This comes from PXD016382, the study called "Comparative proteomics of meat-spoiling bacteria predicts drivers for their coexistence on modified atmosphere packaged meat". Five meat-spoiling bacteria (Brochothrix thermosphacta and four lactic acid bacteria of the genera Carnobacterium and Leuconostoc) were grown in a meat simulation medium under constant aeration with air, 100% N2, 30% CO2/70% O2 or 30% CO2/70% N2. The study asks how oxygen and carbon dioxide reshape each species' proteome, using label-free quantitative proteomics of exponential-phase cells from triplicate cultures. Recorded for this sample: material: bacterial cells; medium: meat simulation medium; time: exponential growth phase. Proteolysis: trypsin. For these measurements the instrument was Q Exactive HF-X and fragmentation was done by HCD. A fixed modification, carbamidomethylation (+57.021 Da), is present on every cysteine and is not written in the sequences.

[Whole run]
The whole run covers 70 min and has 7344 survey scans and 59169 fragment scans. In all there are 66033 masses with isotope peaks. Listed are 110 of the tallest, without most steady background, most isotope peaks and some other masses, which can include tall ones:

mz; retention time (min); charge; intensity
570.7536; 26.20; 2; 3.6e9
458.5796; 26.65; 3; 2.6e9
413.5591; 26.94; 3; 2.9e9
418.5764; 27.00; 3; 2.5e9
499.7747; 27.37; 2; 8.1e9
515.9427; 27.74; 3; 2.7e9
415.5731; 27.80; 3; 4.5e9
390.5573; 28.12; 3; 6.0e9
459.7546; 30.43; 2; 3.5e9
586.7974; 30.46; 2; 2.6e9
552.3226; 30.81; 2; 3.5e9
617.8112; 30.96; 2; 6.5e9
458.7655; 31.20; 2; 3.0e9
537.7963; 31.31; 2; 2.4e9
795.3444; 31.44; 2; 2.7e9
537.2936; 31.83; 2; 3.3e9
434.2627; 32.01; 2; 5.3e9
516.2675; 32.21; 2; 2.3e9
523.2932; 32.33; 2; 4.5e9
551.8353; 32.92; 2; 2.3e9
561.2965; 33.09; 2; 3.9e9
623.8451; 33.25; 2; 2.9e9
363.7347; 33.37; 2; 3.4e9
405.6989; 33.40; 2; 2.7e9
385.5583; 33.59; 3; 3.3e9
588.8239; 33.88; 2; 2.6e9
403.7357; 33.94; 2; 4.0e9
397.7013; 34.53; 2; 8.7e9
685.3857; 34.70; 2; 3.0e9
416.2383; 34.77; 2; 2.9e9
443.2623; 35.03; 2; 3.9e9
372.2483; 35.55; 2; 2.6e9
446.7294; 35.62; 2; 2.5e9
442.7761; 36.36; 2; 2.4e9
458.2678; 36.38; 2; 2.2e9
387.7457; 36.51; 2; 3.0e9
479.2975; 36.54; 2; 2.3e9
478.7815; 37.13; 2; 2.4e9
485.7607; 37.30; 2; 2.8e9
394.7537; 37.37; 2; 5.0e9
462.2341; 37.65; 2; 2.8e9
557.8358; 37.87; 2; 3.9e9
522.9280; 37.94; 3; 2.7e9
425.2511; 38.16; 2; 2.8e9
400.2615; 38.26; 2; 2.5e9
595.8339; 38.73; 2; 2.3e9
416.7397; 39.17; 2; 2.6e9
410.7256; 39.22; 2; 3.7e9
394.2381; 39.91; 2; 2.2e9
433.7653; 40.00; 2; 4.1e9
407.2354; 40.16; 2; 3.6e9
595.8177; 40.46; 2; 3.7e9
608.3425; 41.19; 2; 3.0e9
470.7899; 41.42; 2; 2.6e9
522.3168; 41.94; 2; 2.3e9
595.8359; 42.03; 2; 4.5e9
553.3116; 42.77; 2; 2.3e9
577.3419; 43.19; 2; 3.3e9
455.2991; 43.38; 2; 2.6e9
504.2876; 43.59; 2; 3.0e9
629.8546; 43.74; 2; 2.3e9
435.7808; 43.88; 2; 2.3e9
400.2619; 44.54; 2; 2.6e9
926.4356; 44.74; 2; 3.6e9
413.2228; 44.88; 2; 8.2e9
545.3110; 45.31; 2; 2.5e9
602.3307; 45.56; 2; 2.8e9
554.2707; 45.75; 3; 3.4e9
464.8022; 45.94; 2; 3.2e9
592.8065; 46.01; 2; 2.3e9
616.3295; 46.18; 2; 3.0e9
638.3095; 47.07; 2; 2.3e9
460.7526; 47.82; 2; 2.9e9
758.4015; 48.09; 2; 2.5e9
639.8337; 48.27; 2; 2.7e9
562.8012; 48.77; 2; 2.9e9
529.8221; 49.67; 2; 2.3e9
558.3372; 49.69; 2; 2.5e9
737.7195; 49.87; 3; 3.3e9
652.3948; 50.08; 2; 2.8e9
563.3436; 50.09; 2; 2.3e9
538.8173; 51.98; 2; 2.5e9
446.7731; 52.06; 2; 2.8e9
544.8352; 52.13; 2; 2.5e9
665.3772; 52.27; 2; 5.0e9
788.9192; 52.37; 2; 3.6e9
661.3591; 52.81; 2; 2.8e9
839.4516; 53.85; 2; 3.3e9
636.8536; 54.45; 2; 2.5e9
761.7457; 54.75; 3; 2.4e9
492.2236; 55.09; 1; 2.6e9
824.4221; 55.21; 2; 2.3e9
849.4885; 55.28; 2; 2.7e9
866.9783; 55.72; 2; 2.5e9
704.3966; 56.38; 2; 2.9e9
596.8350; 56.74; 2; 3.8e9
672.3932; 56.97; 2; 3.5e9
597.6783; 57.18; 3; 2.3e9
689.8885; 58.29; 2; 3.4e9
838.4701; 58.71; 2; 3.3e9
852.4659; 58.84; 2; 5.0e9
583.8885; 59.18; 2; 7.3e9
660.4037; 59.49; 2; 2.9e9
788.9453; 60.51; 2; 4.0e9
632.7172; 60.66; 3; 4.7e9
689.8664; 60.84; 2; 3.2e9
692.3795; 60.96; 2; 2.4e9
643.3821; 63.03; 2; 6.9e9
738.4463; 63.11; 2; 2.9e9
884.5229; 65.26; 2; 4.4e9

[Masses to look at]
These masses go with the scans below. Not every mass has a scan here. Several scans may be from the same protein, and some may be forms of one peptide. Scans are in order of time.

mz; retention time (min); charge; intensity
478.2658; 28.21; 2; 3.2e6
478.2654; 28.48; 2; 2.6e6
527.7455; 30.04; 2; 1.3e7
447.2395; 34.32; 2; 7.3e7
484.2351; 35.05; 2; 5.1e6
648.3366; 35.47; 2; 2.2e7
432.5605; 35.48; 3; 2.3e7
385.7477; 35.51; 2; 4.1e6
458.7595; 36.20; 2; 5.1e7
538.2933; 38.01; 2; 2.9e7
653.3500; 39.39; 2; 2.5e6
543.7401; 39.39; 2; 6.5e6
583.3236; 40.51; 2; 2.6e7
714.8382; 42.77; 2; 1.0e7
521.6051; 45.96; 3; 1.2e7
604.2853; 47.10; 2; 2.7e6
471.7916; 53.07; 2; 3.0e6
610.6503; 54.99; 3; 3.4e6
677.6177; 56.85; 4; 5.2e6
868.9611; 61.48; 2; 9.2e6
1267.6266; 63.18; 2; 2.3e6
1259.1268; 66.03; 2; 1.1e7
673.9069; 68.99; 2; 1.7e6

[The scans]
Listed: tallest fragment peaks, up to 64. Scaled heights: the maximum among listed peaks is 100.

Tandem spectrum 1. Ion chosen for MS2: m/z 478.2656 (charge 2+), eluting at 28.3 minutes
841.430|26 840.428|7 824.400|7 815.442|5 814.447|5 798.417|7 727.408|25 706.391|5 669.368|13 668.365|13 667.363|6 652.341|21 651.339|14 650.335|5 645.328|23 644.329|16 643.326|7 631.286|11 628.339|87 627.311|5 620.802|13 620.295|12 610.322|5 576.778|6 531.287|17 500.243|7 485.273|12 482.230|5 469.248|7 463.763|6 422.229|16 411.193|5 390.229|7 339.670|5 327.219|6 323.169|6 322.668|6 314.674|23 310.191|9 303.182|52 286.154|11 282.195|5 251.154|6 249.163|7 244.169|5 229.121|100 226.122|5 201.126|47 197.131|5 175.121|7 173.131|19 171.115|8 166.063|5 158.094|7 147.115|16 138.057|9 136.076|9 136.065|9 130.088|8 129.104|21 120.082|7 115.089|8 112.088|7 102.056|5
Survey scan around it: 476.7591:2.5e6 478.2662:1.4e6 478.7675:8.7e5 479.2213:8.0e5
Sequence: VEVPPSEAK, probability 0.99
Labelled peaks: 102.056 [immonium E], 129.104 [y1-H2O], 130.088 [y1-NH3], 147.115 [y1], 201.126 [a2], 229.121 [b2], 314.674 [y6²⁺], 411.193 [int. PPSE], 482.230 [int. PPSEA], 531.287 [y5], 610.322 [y6-H2O], 628.339 [y6], 727.408 [y7]

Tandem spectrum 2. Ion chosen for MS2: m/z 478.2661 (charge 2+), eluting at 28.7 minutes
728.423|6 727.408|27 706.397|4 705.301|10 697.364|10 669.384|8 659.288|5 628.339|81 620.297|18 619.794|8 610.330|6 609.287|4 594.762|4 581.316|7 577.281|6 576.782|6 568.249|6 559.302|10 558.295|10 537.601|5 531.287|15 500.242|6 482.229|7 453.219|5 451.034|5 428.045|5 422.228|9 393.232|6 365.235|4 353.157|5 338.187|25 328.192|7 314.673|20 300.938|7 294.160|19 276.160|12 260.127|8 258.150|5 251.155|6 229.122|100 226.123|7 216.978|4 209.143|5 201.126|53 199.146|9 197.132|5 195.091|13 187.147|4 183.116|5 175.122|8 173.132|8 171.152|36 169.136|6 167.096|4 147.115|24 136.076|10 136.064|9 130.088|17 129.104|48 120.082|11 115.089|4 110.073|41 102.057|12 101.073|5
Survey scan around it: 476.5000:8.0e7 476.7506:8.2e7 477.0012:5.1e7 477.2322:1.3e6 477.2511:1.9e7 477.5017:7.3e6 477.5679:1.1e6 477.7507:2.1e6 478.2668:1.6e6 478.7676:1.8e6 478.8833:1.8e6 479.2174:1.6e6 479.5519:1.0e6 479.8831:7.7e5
The same precursor as scan 1 and at about the same time. Recurring here: scan 1's b2, y1, y5, y6, y6²⁺ and y7.
Sequence: VEVPPSEAK, probability 0.98
Labelled peaks: 102.057 [immonium E], 129.104 [y1-H2O], 130.088 [y1-NH3], 147.115 [y1], 169.136 [int. VP-CO], 197.132 [int. VP], 201.126 [a2], 229.122 [b2], 314.673 [y6²⁺], 328.192 [b3], 482.229 [int. PPSEA], 531.287 [y5], 610.330 [y6-H2O], 628.339 [y6], 727.408 [y7]

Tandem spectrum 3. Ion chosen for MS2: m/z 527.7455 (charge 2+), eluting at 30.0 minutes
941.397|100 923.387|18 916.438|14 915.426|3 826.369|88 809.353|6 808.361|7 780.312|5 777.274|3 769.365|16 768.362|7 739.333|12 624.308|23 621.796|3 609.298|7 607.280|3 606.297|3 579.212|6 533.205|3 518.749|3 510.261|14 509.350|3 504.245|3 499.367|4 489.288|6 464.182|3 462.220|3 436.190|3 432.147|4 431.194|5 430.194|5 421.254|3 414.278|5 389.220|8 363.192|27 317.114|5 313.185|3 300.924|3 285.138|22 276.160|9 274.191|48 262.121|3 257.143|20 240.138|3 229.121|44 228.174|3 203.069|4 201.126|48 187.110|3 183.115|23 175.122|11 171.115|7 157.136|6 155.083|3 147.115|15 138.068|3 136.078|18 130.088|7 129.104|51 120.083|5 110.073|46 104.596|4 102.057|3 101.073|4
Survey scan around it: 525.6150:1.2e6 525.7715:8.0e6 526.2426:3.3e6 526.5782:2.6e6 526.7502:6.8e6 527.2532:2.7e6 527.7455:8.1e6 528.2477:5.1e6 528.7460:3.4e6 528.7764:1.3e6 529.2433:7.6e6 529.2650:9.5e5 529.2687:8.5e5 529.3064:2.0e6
Sequence: IDSDNFSEK, probability 0.99
Labelled peaks: 102.057 [immonium E], 120.083 [immonium F], 129.104 [y1-H2O], 130.088 [y1-NH3], 147.115 [y1], 201.126 [a2], 203.069 [int. DS], 229.121 [b2], 262.121 [int. NF], 276.160 [y2], 317.114 [int. SDN], 363.192 [y3], 464.182 [int. SDNF], 510.261 [y4], 606.297 [y5-H2O], 607.280 [y5-NH3], 624.308 [y5], 739.333 [y6], 808.361 [y7-H2O], 826.369 [y7], 923.387 [y8-H2O], 941.397 [y8]

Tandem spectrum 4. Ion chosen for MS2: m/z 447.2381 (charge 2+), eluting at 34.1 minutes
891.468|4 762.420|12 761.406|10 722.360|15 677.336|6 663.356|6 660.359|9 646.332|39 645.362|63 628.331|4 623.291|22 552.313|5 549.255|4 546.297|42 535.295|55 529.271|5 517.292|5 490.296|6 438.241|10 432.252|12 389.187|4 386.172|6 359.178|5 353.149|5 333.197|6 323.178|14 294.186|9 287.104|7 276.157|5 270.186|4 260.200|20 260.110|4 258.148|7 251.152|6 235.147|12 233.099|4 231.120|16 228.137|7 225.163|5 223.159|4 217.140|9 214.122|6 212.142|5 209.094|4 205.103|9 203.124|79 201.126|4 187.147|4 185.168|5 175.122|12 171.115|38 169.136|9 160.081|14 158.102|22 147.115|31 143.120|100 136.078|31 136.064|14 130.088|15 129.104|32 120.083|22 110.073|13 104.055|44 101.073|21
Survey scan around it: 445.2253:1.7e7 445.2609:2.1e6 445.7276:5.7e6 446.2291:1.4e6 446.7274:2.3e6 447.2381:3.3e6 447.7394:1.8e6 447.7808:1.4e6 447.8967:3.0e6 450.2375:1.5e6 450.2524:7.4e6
Sequence: MVQPGSFK, probability 0.99
Labelled peaks: 101.073 [immonium Q], 104.055 [immonium M], 120.083 [immonium F], 129.104 [y1-H2O], 130.088 [y1-NH3], 147.115 [y1], 203.124 [a2], 231.120 [b2], 294.186 [y2], 323.178 [y6-H2O²⁺], 359.178 [b3], 389.187 [int. PGSF], 438.241 [y4], 535.295 [y5], 646.332 [y6-NH3], 663.356 [y6], 762.420 [y7]

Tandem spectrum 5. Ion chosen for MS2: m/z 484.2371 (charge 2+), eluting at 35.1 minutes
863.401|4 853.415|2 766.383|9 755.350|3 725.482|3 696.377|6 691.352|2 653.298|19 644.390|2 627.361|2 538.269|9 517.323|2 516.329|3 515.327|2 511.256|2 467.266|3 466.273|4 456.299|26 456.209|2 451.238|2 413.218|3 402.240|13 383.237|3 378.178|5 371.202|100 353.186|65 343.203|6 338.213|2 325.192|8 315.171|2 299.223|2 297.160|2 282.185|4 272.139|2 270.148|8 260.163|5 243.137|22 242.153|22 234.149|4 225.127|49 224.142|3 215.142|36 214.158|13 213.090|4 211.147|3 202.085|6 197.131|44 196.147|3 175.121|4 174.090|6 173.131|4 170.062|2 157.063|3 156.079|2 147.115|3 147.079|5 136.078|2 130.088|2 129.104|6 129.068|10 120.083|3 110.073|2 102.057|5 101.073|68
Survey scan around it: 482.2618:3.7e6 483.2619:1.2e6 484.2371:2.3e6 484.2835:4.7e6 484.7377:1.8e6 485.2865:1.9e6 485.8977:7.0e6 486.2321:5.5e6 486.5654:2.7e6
Sequence: NSIDSFER, probability 0.90
Labelled peaks: 102.057 [immonium E], 120.083 [immonium F], 174.090 [a2], 175.121 [y1], 202.085 [b2], 297.160 [b3-H2O], 315.171 [b3], 451.238 [y3], 538.269 [y4], 653.298 [y5], 766.383 [y6], 853.415 [y7]

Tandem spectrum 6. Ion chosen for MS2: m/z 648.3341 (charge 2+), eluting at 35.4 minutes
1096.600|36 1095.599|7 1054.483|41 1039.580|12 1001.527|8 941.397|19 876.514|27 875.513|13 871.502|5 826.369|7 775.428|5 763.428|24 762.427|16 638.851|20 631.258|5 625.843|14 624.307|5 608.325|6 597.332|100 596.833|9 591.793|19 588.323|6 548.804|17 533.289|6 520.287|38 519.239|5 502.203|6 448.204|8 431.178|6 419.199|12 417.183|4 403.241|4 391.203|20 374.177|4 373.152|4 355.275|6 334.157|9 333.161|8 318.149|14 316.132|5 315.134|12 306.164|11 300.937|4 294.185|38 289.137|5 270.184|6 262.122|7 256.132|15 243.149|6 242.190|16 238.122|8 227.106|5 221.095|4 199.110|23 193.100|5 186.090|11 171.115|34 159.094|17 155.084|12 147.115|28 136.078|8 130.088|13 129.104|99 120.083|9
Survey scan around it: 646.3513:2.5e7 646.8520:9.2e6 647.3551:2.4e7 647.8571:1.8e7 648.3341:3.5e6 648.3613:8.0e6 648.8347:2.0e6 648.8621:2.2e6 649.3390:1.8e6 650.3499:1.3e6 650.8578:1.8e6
Relative to scan 3, this peptide measures about 241.18 Da heavier. Shared peaks include that scan's y1, y5, y7 and y8.
Sequence: IKIDSDNFSEK, probability 0.99
Labelled peaks: 120.083 [immonium F], 129.104 [y1-H2O], 130.088 [y1-NH3], 147.115 [y1], 242.190 [b2], 355.275 [b3], 591.793 [y10²⁺], 624.307 [y5], 826.369 [y7], 941.397 [y8], 1054.483 [y9]
Probably co-isolated: TPGYINKPEFK (2+), giving 199.110 [b2], 256.132 [b3], 294.185 [y2], 419.199 [b4], 520.287 [y4], 762.427 [y6], 875.513 [y7], 1095.599 [y9]

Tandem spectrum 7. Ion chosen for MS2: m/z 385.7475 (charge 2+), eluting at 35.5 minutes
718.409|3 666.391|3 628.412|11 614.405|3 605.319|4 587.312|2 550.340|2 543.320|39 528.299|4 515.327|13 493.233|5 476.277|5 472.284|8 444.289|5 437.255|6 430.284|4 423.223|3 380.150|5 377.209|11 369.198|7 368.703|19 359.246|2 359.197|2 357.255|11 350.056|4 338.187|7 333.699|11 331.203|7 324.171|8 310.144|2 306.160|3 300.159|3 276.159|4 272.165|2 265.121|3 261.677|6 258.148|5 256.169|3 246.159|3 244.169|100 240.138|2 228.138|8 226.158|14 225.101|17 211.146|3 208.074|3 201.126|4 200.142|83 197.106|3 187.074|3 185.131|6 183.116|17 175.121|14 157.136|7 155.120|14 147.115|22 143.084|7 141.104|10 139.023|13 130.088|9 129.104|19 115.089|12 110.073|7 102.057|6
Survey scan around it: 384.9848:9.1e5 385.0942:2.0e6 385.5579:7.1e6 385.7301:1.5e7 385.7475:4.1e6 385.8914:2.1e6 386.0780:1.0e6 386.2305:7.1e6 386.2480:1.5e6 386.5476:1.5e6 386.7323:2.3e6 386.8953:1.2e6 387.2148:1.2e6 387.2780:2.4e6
Sequence: AALALSPK, probability 0.95
Labelled peaks: 115.089 [a2], 129.104 [y1-H2O], 130.088 [y1-NH3], 143.084 [b2], 147.115 [y1], 226.158 [y2-H2O], 244.169 [y2], 256.169 [b3], 272.165 [int. ALS], 331.203 [y3], 444.289 [y4], 515.327 [y5], 628.412 [y6]
Probably co-isolated: VSHLIEVTEK (3+), giving 276.159 [y2], 324.171 [b3], 377.209 [y3], 437.255 [b4], 476.277 [y4], 550.340 [b5], 605.319 [y5], 718.409 [y6]

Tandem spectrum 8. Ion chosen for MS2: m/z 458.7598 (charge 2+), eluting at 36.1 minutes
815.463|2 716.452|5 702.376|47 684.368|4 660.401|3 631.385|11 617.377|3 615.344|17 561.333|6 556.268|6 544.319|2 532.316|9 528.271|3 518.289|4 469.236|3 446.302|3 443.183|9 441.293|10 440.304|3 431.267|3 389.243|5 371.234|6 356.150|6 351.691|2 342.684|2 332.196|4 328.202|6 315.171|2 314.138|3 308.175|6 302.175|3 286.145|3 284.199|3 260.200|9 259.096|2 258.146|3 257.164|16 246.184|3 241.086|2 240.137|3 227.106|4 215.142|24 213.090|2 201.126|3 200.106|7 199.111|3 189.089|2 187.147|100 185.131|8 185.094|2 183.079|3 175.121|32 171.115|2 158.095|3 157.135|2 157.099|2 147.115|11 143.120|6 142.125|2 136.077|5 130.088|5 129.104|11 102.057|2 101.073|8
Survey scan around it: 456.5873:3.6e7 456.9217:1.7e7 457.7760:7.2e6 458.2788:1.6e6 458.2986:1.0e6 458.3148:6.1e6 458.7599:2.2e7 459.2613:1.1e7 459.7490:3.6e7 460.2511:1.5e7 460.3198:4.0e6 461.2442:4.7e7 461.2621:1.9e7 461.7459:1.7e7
Sequence: TLSPEELK, probability 0.99
Labelled peaks: 102.057 [immonium E], 129.104 [y1-H2O], 130.088 [y1-NH3], 147.115 [y1], 157.099 [int. SP-CO], 185.094 [int. SP], 187.147 [a2], 199.111 [int. PE-CO], 201.126 [int. LS], 215.142 [b2], 227.106 [int. PE], 241.086 [int. EE-H2O], 259.096 [int. EE], 260.200 [y2], 302.175 [b3], 308.175 [y5²⁺], 314.138 [int. SPE], 342.684 [y6-H2O²⁺], 351.691 [y6²⁺], 356.150 [int. PEE], 371.234 [y3-H2O], 389.243 [y3], 443.183 [int. SPEE], 469.236 [int. PEEL], 518.289 [y4], 528.271 [b5], 615.344 [y5], 684.368 [y6-H2O], 702.376 [y6], 815.463 [y7]

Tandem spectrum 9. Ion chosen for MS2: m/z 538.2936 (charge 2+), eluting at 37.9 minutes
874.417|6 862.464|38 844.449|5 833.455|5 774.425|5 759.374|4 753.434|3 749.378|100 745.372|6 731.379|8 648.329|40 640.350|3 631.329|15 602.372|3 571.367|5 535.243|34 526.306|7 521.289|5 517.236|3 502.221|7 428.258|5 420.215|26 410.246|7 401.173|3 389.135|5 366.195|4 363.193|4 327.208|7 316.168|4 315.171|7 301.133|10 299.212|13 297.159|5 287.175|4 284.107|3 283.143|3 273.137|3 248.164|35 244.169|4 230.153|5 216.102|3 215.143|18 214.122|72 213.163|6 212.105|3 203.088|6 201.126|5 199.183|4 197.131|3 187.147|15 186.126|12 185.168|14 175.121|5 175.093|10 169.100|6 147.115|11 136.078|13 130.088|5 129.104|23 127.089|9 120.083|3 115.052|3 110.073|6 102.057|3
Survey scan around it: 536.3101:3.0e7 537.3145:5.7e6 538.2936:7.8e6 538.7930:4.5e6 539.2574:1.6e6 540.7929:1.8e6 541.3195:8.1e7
Sequence: GGVITIDGDTK, probability 0.99
Labelled peaks: 115.052 [b2], 129.104 [y1-H2O], 130.088 [y1-NH3], 147.115 [y1], 185.168 [int. VI-CO], 186.126 [a3], 187.147 [int. IT-CO], 197.131 [int. IT-H2O], 213.163 [int. VI], 214.122 [b3], 215.143 [int. IT], 230.153 [y2-H2O], 248.164 [y2], 299.212 [a4], 327.208 [b4], 363.193 [y3], 389.135 [int. DGDT], 401.173 [int. IDGD], 410.246 [b5-H2O], 420.215 [y4], 428.258 [b5], 517.236 [y5-H2O], 535.243 [y5], 648.329 [y6], 749.378 [y7], 844.449 [y8-H2O], 862.464 [y8]

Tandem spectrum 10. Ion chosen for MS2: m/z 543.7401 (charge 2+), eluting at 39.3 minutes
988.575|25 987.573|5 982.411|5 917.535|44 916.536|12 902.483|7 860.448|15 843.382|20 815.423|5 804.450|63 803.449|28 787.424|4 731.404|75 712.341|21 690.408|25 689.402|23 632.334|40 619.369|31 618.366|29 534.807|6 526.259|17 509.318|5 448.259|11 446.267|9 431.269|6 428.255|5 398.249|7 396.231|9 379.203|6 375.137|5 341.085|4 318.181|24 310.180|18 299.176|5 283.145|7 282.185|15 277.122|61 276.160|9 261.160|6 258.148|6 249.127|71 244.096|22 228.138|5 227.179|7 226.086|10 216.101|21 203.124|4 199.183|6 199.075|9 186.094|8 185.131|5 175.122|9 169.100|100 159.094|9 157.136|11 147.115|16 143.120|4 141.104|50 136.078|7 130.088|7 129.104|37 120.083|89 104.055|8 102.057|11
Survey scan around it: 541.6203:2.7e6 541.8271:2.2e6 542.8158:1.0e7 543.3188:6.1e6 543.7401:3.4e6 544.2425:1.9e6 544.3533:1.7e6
Sequence: NEMWSEYK, probability 0.90
Labelled peaks: 102.057 [immonium E], 104.055 [immonium M], 129.104 [y1-H2O], 130.088 [y1-NH3], 136.078 [immonium Y], 147.115 [y1], 159.094 [immonium W], 216.101 [a2], 226.086 [b2-H2O], 244.096 [b2], 310.180 [y2], 375.137 [b3], 526.259 [y4], 712.341 [y5], 843.382 [y6]

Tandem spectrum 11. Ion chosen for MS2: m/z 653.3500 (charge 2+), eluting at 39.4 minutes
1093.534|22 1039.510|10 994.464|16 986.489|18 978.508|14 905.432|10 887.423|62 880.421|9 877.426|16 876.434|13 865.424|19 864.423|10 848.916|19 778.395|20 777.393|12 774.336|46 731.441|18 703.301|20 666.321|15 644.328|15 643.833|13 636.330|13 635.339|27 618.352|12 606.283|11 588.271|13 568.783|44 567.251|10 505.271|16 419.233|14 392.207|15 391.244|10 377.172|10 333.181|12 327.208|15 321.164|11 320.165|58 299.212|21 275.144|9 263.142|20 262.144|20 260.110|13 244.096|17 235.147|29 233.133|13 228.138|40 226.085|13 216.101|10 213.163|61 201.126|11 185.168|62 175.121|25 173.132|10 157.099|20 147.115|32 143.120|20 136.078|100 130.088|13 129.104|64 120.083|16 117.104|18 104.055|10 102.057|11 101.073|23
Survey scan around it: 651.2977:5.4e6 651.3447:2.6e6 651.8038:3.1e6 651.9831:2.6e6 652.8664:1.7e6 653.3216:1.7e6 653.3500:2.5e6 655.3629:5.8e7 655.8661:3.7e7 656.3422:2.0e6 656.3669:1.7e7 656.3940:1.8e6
Sequence: IVVNDVVM(ox)TN(deam)GK, probability 0.85
Labelled peaks: 104.055 [immonium M], 129.104 [y1-H2O], 130.088 [y1-NH3], 147.115 [y1], 185.168 [a2], 213.163 [b2], 567.251 [y5], 666.321 [y6], 880.421 [y8], 994.464 [y9], 1093.534 [y10]

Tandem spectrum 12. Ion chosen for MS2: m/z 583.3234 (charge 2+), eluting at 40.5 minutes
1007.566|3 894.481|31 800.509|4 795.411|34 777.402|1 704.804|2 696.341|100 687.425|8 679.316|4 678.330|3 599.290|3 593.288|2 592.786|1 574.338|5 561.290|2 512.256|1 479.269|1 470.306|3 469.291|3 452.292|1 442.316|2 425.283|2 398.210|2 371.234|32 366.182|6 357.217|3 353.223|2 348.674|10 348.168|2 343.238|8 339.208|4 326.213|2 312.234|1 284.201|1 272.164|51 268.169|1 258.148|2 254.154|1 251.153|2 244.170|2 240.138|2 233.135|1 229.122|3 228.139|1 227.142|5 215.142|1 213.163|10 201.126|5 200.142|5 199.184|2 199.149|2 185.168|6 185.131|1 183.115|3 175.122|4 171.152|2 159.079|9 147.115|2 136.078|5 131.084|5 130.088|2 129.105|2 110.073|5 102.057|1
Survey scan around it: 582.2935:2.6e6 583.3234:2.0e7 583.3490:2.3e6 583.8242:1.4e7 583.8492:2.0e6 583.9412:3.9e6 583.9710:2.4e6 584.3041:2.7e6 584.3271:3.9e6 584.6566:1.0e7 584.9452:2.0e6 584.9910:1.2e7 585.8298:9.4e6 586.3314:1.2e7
Sequence: SAIVVPSYSSR, probability 0.99
Labelled peaks: 131.084 [a2], 136.078 [immonium Y], 159.079 [b2], 171.152 [int. VV-CO], 175.122 [y1], 185.131 [int. AI], 185.168 [int. IV-CO], 199.149 [int. VV], 213.163 [int. IV], 244.170 [a3], 254.154 [b3-H2O], 272.164 [b3], 284.201 [int. AIV], 312.234 [int. IVV], 343.238 [a4], 348.674 [y6²⁺], 353.223 [b4-H2O], 371.234 [b4], 398.210 [y7²⁺], 452.292 [b5-H2O], 470.306 [b5], 512.256 [y4], 599.290 [y5], 678.330 [y6-H2O], 679.316 [y6-NH3], 696.341 [y6], 777.402 [y7-H2O], 795.411 [y7], 894.481 [y8], 1007.566 [y9]
Probably co-isolated: LDHLLAQSLR (2+), giving 229.122 [b2], 366.182 [b3], 479.269 [b4], 574.338 [y5], 687.425 [y6], 800.509 [y7]

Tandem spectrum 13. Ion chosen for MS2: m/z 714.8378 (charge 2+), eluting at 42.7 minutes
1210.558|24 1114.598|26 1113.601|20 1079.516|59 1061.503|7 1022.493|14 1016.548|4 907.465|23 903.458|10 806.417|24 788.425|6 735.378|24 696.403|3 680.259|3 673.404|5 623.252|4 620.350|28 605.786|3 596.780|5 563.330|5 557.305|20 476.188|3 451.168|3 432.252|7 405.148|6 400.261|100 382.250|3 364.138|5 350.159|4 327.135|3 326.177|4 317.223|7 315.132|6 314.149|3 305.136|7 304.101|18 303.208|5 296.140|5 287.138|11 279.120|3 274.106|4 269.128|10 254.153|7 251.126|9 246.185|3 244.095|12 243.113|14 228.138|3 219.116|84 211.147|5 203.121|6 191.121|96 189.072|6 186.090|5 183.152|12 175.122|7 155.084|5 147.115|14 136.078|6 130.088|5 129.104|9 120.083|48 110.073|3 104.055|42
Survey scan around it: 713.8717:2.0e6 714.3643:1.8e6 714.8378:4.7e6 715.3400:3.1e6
Sequence: AFMGDTADGYPGVK, probability 0.99
Labelled peaks: 104.055 [immonium M], 120.083 [immonium F], 129.104 [y1-H2O], 130.088 [y1-NH3], 136.078 [immonium Y], 147.115 [y1], 155.084 [int. PG], 189.072 [int. MG], 191.121 [a2], 219.116 [b2], 244.095 [int. ADG], 246.185 [y2], 251.126 [int. FM-CO], 254.153 [int. PGV], 274.106 [int. GDT], 279.120 [int. FM], 303.208 [y3], 304.101 [int. MGD], 350.159 [b3], 382.250 [y4-H2O], 400.261 [y4], 405.148 [int. MGDT], 451.168 [int. FMGD], 563.330 [y5], 596.780 [y12-H2O²⁺], 605.786 [y12²⁺], 620.350 [y6], 735.378 [y7], 806.417 [y8], 907.465 [y9], 1022.493 [y10], 1061.503 [y11-H2O], 1079.516 [y11], 1210.558 [y12]

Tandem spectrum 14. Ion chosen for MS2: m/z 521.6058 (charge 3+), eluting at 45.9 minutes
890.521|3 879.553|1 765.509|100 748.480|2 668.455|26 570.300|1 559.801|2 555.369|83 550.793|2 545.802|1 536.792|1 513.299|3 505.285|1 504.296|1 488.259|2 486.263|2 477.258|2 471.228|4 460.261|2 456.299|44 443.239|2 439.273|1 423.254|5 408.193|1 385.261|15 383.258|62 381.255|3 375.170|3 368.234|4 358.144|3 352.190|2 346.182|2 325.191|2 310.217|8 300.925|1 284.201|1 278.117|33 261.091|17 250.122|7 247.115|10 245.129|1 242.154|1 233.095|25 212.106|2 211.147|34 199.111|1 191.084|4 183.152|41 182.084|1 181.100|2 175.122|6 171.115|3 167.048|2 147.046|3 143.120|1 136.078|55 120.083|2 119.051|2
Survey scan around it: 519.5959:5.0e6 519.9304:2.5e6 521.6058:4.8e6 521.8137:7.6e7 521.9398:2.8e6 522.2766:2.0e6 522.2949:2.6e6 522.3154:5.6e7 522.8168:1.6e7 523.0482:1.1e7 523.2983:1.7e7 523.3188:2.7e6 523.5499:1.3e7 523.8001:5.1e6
Sequence: AGIIHTPHGSFPTPM, probability 0.35
Labelled peaks: 120.083 [immonium F], 242.154 [b3], 247.115 [y2], 477.258 [b10-H2O²⁺], 486.263 [b10²⁺], 550.793 [b11-H2O²⁺], 559.801 [b11²⁺]

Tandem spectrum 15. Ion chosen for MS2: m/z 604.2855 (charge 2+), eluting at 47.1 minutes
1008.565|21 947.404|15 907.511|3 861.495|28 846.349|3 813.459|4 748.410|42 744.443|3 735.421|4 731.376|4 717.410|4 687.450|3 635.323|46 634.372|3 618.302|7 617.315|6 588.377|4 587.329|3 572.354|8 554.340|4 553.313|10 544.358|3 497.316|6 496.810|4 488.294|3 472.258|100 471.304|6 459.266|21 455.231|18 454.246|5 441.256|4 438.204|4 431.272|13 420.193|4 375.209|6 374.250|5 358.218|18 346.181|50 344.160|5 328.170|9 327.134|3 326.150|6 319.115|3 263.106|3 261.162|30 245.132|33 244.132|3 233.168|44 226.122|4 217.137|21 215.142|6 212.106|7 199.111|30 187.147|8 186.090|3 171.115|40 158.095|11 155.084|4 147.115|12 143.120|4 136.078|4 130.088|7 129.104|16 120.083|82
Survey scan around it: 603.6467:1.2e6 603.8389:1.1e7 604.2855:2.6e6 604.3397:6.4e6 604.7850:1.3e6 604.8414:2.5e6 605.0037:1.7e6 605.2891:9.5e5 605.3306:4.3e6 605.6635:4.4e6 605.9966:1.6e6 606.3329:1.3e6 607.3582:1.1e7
Sequence: FLTDNCYFK, probability 0.90
Labelled peaks: 120.083 [immonium F], 130.088 [y1-NH3], 136.078 [immonium Y], 147.115 [y1], 233.168 [a2], 261.162 [b2], 846.349 [y6], 947.404 [y7]

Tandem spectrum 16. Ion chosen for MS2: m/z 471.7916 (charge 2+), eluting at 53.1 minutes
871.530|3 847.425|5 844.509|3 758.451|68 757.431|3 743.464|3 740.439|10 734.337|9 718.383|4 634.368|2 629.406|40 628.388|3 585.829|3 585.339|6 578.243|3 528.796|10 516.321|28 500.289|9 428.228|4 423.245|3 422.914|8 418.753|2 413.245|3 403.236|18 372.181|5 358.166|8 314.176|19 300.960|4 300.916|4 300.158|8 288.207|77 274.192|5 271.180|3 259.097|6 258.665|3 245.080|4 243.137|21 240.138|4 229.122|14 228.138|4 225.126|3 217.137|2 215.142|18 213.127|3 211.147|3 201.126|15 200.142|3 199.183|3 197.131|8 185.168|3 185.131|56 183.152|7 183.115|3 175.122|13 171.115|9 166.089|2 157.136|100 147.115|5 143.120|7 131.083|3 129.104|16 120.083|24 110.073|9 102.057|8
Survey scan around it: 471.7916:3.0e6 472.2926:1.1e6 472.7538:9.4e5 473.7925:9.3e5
Sequence: ALEIIDLR, probability 0.99
Labelled peaks: 102.057 [immonium E], 157.136 [a2], 175.122 [y1], 185.131 [b2], 201.126 [int. ID-CO], 215.142 [int. LE-CO], 225.126 [int. LE-H2O], 229.122 [int. ID], 243.137 [int. LE], 258.665 [y4²⁺], 271.180 [y2-NH3], 288.207 [y2], 314.176 [b3], 403.236 [y3], 516.321 [y4], 629.406 [y5], 740.439 [y6-H2O], 758.451 [y6], 871.530 [y7]

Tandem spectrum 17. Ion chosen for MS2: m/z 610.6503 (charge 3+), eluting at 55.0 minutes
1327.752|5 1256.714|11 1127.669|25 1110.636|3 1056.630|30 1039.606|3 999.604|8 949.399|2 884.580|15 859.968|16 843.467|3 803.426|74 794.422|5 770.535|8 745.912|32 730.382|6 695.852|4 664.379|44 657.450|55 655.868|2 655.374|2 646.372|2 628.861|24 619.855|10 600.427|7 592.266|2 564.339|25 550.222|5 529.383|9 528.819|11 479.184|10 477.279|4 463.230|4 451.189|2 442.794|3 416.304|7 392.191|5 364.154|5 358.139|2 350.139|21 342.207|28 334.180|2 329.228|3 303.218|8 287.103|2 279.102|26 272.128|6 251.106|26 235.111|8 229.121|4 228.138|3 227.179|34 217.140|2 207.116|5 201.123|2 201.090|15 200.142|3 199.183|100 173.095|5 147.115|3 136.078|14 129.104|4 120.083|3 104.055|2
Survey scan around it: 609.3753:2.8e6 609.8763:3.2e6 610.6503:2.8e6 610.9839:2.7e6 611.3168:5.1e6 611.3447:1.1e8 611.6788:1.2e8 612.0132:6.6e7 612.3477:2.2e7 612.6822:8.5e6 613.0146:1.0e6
Sequence: DDKNIAAQMLSDINGPK, probability 0.60
Labelled peaks: 104.055 [immonium M], 147.115 [y1], 730.382 [y7], 843.467 [y8]

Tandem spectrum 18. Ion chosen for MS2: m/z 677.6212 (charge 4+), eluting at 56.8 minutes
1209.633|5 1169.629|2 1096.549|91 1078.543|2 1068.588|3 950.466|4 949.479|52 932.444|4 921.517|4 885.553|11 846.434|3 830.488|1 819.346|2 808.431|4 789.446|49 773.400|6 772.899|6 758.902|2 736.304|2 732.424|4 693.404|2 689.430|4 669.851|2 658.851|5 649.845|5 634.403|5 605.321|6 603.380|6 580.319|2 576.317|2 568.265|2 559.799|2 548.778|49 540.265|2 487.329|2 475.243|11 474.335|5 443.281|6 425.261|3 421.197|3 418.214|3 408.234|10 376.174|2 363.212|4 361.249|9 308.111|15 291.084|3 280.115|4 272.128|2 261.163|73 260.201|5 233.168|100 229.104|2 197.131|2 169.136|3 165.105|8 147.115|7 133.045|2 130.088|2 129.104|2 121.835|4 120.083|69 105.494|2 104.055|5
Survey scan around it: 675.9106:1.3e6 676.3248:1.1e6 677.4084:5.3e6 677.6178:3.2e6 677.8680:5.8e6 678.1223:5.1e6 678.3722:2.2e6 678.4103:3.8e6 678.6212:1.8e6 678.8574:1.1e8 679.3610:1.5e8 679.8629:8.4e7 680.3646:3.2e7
Sequence: AGIIHTPHGSFPTPMFMPVGTLATVK, probability 0.90
Labelled peaks: 104.055 [immonium M], 120.083 [immonium F], 129.104 [y1-H2O], 130.088 [y1-NH3], 147.115 [y1], 443.281 [y9²⁺], 559.799 [b11²⁺], 649.845 [b13-H2O²⁺], 658.851 [b13²⁺], 689.430 [y7], 772.899 [b15²⁺], 773.400 [b15²⁺ isotope], 846.434 [b16²⁺], 885.553 [y9]

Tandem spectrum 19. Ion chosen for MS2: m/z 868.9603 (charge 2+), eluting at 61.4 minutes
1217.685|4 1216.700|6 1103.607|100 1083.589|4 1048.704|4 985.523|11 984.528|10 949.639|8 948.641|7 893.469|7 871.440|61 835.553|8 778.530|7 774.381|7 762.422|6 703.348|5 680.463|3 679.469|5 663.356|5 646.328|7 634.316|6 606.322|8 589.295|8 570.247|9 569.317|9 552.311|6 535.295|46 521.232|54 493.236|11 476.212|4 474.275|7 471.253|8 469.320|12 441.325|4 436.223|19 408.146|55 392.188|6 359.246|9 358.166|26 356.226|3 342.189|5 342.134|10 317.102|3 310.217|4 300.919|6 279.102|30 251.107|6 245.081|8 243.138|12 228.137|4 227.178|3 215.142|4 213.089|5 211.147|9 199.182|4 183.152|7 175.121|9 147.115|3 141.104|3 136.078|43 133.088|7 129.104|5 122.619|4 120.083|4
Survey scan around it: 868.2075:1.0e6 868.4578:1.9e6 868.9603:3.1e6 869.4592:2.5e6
Relative to scan 4, the neutral mass is about 843.44 Da heavier. Recurring here: scan 4's y1, y5, y6 and y7.
Sequence: YDELIPLMVQPGSFK, probability 0.99
Labelled peaks: 120.083 [immonium F], 129.104 [y1-H2O], 136.078 [immonium Y], 147.115 [y1], 183.152 [int. IP-CO], 199.182 [int. LI-CO], 211.147 [int. IP], 215.142 [int. EL-CO], 227.178 [int. LI], 228.137 [int. VQ], 243.138 [int. EL], 245.081 [int. DE], 251.107 [a2], 279.102 [b2], 342.189 [int. PLM], 356.226 [int. ELI], 358.166 [int. DEL], 408.146 [b3], 471.253 [int. DELI], 493.236 [a4], 521.232 [b4], 535.295 [y5], 552.311 [y10²⁺], 569.317 [int. PLMVQ], 606.322 [a5], 634.316 [b5], 646.328 [y6-NH3], 663.356 [y6], 762.422 [y7], 893.469 [y8], 1103.607 [y10], 1216.700 [y11]
Probably co-isolated: KLNIPIVGIVDTNCDPDEIDYVIPANDDAIR (4+), giving 175.121 [y1], 359.246 [y3], 469.320 [b4], 474.275 [y4], 703.348 [y6], 774.381 [y7], 778.530 [b7], 835.553 [b8], 871.440 [y8], 948.641 [b9], 984.528 [y9], 1083.589 [y10]

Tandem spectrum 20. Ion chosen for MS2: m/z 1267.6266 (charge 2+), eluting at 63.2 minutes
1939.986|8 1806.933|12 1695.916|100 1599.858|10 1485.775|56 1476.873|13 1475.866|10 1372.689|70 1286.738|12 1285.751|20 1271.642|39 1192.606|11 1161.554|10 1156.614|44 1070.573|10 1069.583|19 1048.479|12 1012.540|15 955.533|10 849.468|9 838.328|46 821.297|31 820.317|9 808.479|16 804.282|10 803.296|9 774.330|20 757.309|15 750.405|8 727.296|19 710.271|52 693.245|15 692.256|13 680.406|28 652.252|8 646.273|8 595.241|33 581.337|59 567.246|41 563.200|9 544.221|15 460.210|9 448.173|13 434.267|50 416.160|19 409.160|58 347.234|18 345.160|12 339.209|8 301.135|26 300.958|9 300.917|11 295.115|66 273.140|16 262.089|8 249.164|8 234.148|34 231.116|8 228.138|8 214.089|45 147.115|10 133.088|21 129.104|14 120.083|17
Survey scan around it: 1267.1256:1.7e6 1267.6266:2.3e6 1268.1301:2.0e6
Sequence: FM(ox)NWDQPILTDSGGFQVFSLSK at M+1, probability 0.99
Labelled peaks: 120.083 [immonium F], 129.104 [y1-H2O], 147.115 [y1], 228.138 [int. QV], 231.116 [b2-CH4SO], 234.148 [y2], 262.089 [int. M(ox)N], 273.140 [int. NW-CO], 295.115 [b2], 301.135 [int. NW], 339.209 [int. QPI], 345.160 [b3-CH4SO], 347.234 [y3], 409.160 [b3], 416.160 [int. NWD], 434.267 [y4], 448.173 [int. M(ox)NW], 544.221 [int. NWDQ], 563.200 [int. M(ox)NWD], 567.246 [a4], 581.337 [y5], 595.241 [b4], 646.273 [b5-CH4SO], 680.406 [y6], 692.256 [b5-H2O], 693.245 [b5-NH3], 710.271 [b5], 774.330 [b6-CH4SO], 820.317 [b6-H2O], 821.297 [b6-NH3], 838.328 [b6], 955.533 [y8], 1069.583 [y10], 1156.614 [y11], 1161.554 [b9], 1271.642 [y12], 1372.689 [y13], 1485.775 [y14], 1695.916 [y16], 1806.933 [y17-NH3]

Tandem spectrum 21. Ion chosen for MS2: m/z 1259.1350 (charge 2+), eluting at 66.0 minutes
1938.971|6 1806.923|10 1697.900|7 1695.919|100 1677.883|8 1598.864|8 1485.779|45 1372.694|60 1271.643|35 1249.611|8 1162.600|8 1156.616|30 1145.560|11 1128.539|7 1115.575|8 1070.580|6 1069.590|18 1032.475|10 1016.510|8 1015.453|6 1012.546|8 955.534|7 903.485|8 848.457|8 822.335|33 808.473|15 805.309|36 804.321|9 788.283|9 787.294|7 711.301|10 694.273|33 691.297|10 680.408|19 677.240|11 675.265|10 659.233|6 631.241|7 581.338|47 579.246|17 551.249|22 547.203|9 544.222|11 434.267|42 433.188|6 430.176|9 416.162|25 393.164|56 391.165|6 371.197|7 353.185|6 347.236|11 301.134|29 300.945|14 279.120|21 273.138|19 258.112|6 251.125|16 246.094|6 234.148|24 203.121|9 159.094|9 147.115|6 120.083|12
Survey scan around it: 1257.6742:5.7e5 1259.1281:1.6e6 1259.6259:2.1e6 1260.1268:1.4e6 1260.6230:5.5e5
Sequence: FMNWDQPILTDSGGFQVFSLSK, probability 0.90
Labelled peaks: 120.083 [immonium F], 147.115 [y1], 159.094 [immonium W], 234.148 [y2], 246.094 [int. MN], 251.125 [a2], 273.138 [int. NW-CO], 279.120 [b2], 301.134 [int. NW], 347.236 [y3], 393.164 [b3], 416.162 [int. NWD], 430.176 [int. WDQ], 434.267 [y4], 544.222 [int. NWDQ], 547.203 [int. MNWD], 551.249 [a4], 579.246 [b4], 581.338 [y5], 680.408 [y6], 694.273 [b5], 804.321 [b6-H2O], 805.309 [b6-NH3], 808.473 [y7], 822.335 [b6], 848.457 [y16²⁺], 903.485 [y17-H2O²⁺], 955.534 [y8], 1015.453 [b8-NH3], 1032.475 [b8], 1069.590 [y10], 1128.539 [b9-NH3], 1145.560 [b9], 1156.616 [y11], 1271.643 [y12], 1372.694 [y13], 1485.779 [y14], 1598.864 [y15], 1695.919 [y16]

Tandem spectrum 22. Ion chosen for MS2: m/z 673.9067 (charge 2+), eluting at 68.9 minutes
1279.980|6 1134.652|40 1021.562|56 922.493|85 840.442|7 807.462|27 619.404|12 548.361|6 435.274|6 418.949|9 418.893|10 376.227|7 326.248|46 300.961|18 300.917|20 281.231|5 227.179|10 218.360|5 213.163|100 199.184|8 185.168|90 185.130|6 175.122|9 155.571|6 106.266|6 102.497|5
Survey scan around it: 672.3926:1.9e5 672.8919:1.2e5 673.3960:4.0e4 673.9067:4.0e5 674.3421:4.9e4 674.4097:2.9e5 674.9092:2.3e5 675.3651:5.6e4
Sequence: VLLVDGMALLFR, probability 0.99
Labelled peaks: 175.122 [y1], 185.130 [int. AL], 185.168 [a2], 199.184 [int. LL-CO], 213.163 [b2], 227.179 [int. LL], 326.248 [b3], 435.274 [y3], 548.361 [y4], 619.404 [y5], 807.462 [y7], 922.493 [y8], 1021.562 [y9], 1134.652 [y10]

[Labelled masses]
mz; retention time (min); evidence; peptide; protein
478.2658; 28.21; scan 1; VEVPPSEAK; Uncharacterized protein (A0A1D2L5Z1)
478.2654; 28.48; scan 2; VEVPPSEAK; Uncharacterized protein (A0A1D2L5Z1)
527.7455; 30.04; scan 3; IDSDNFSEK; Uncharacterized protein (A0A1D2L5Z1)
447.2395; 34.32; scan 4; MVQPGSFK; Uncharacterized protein (A0A1D2L5Z1)
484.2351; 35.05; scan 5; NSIDSFER; Uncharacterized protein (A0A1D2L5Z1)
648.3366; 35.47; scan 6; IKIDSDNFSEK; Uncharacterized protein (A0A1D2L5Z1)
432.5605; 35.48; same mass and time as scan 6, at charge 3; IKIDSDNFSEK; Uncharacterized protein (A0A1D2L5Z1)
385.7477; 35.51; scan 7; AALALSPK; GIY-YIG domain-containing protein (A0A1D2KEK8)
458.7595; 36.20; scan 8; TLSPEELK; tgt
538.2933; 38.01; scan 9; GGVITIDGDTK; Uncharacterized protein (A0A1D2L5Z1)
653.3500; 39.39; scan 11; IVVNDVVM(ox)TN(deam)GK; Pseudouridine synthase (A0A1D2L4C4)
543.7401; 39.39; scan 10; NEMWSEYK; exnP
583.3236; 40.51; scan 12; SAIVVPSYSSR; Uncharacterized protein (A0A1D2L5Z1)
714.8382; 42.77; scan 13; AFMGDTADGYPGVK; exnP
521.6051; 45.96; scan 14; AGIIHTPHGSFPTPM (only a guess); tgt, if the peptide is right
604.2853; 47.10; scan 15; FLTDNCYFK; GIY-YIG domain-containing protein (A0A1D2KEK8)
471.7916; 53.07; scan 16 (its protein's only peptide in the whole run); ALEIIDLR; MmcQ family protein (A0A1D2L601) (rests on one peptide)
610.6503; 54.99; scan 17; DDKNIAAQMLSDINGPK (uncertain); Uncharacterized protein (A0A1D2L5Z1), if the peptide is right
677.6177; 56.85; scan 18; AGIIHTPHGSFPTPMFMPVGTLATVK; tgt
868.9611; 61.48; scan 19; YDELIPLMVQPGSFK; Uncharacterized protein (A0A1D2L5Z1)
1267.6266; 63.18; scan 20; FM(ox)NWDQPILTDSGGFQVFSLSK at M+1; tgt
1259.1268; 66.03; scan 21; FMNWDQPILTDSGGFQVFSLSK; tgt
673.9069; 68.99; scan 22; VLLVDGMALLFR; exnP

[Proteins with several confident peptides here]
- Scans 1, 2, 3, 4, 5, 6, 9, 12 and 19: 8 peptides of Uncharacterized protein (CNY62_00430, A0A1D2L5Z1). These scans cover residues 74-82, 144-158, 211-221, 228-249 and 447-454 of its 516 residues. Scan 17 may belong here too.
- Scans 7 and 15: 2 peptides of GIY-YIG domain-containing protein (BTBSAS_170011, A0A1D2KEK8). These scans cover residues 12-19 and 103-111 of its 138 residues.
- Scans 8, 18, 20 and 21: 3 peptides of Queuine tRNA-ribosyltransferase (tgt, A0A1D2LQ71). These scans cover residues 20-53 and 85-106 of its 380 residues. Scan 14 may belong here too.
- Scans 10, 13 and 22: 3 peptides of 5'-3' exonuclease (exnP, A0A2X0QF87). These scans cover residues 6-17, 72-79 and 186-199 of its 293 residues.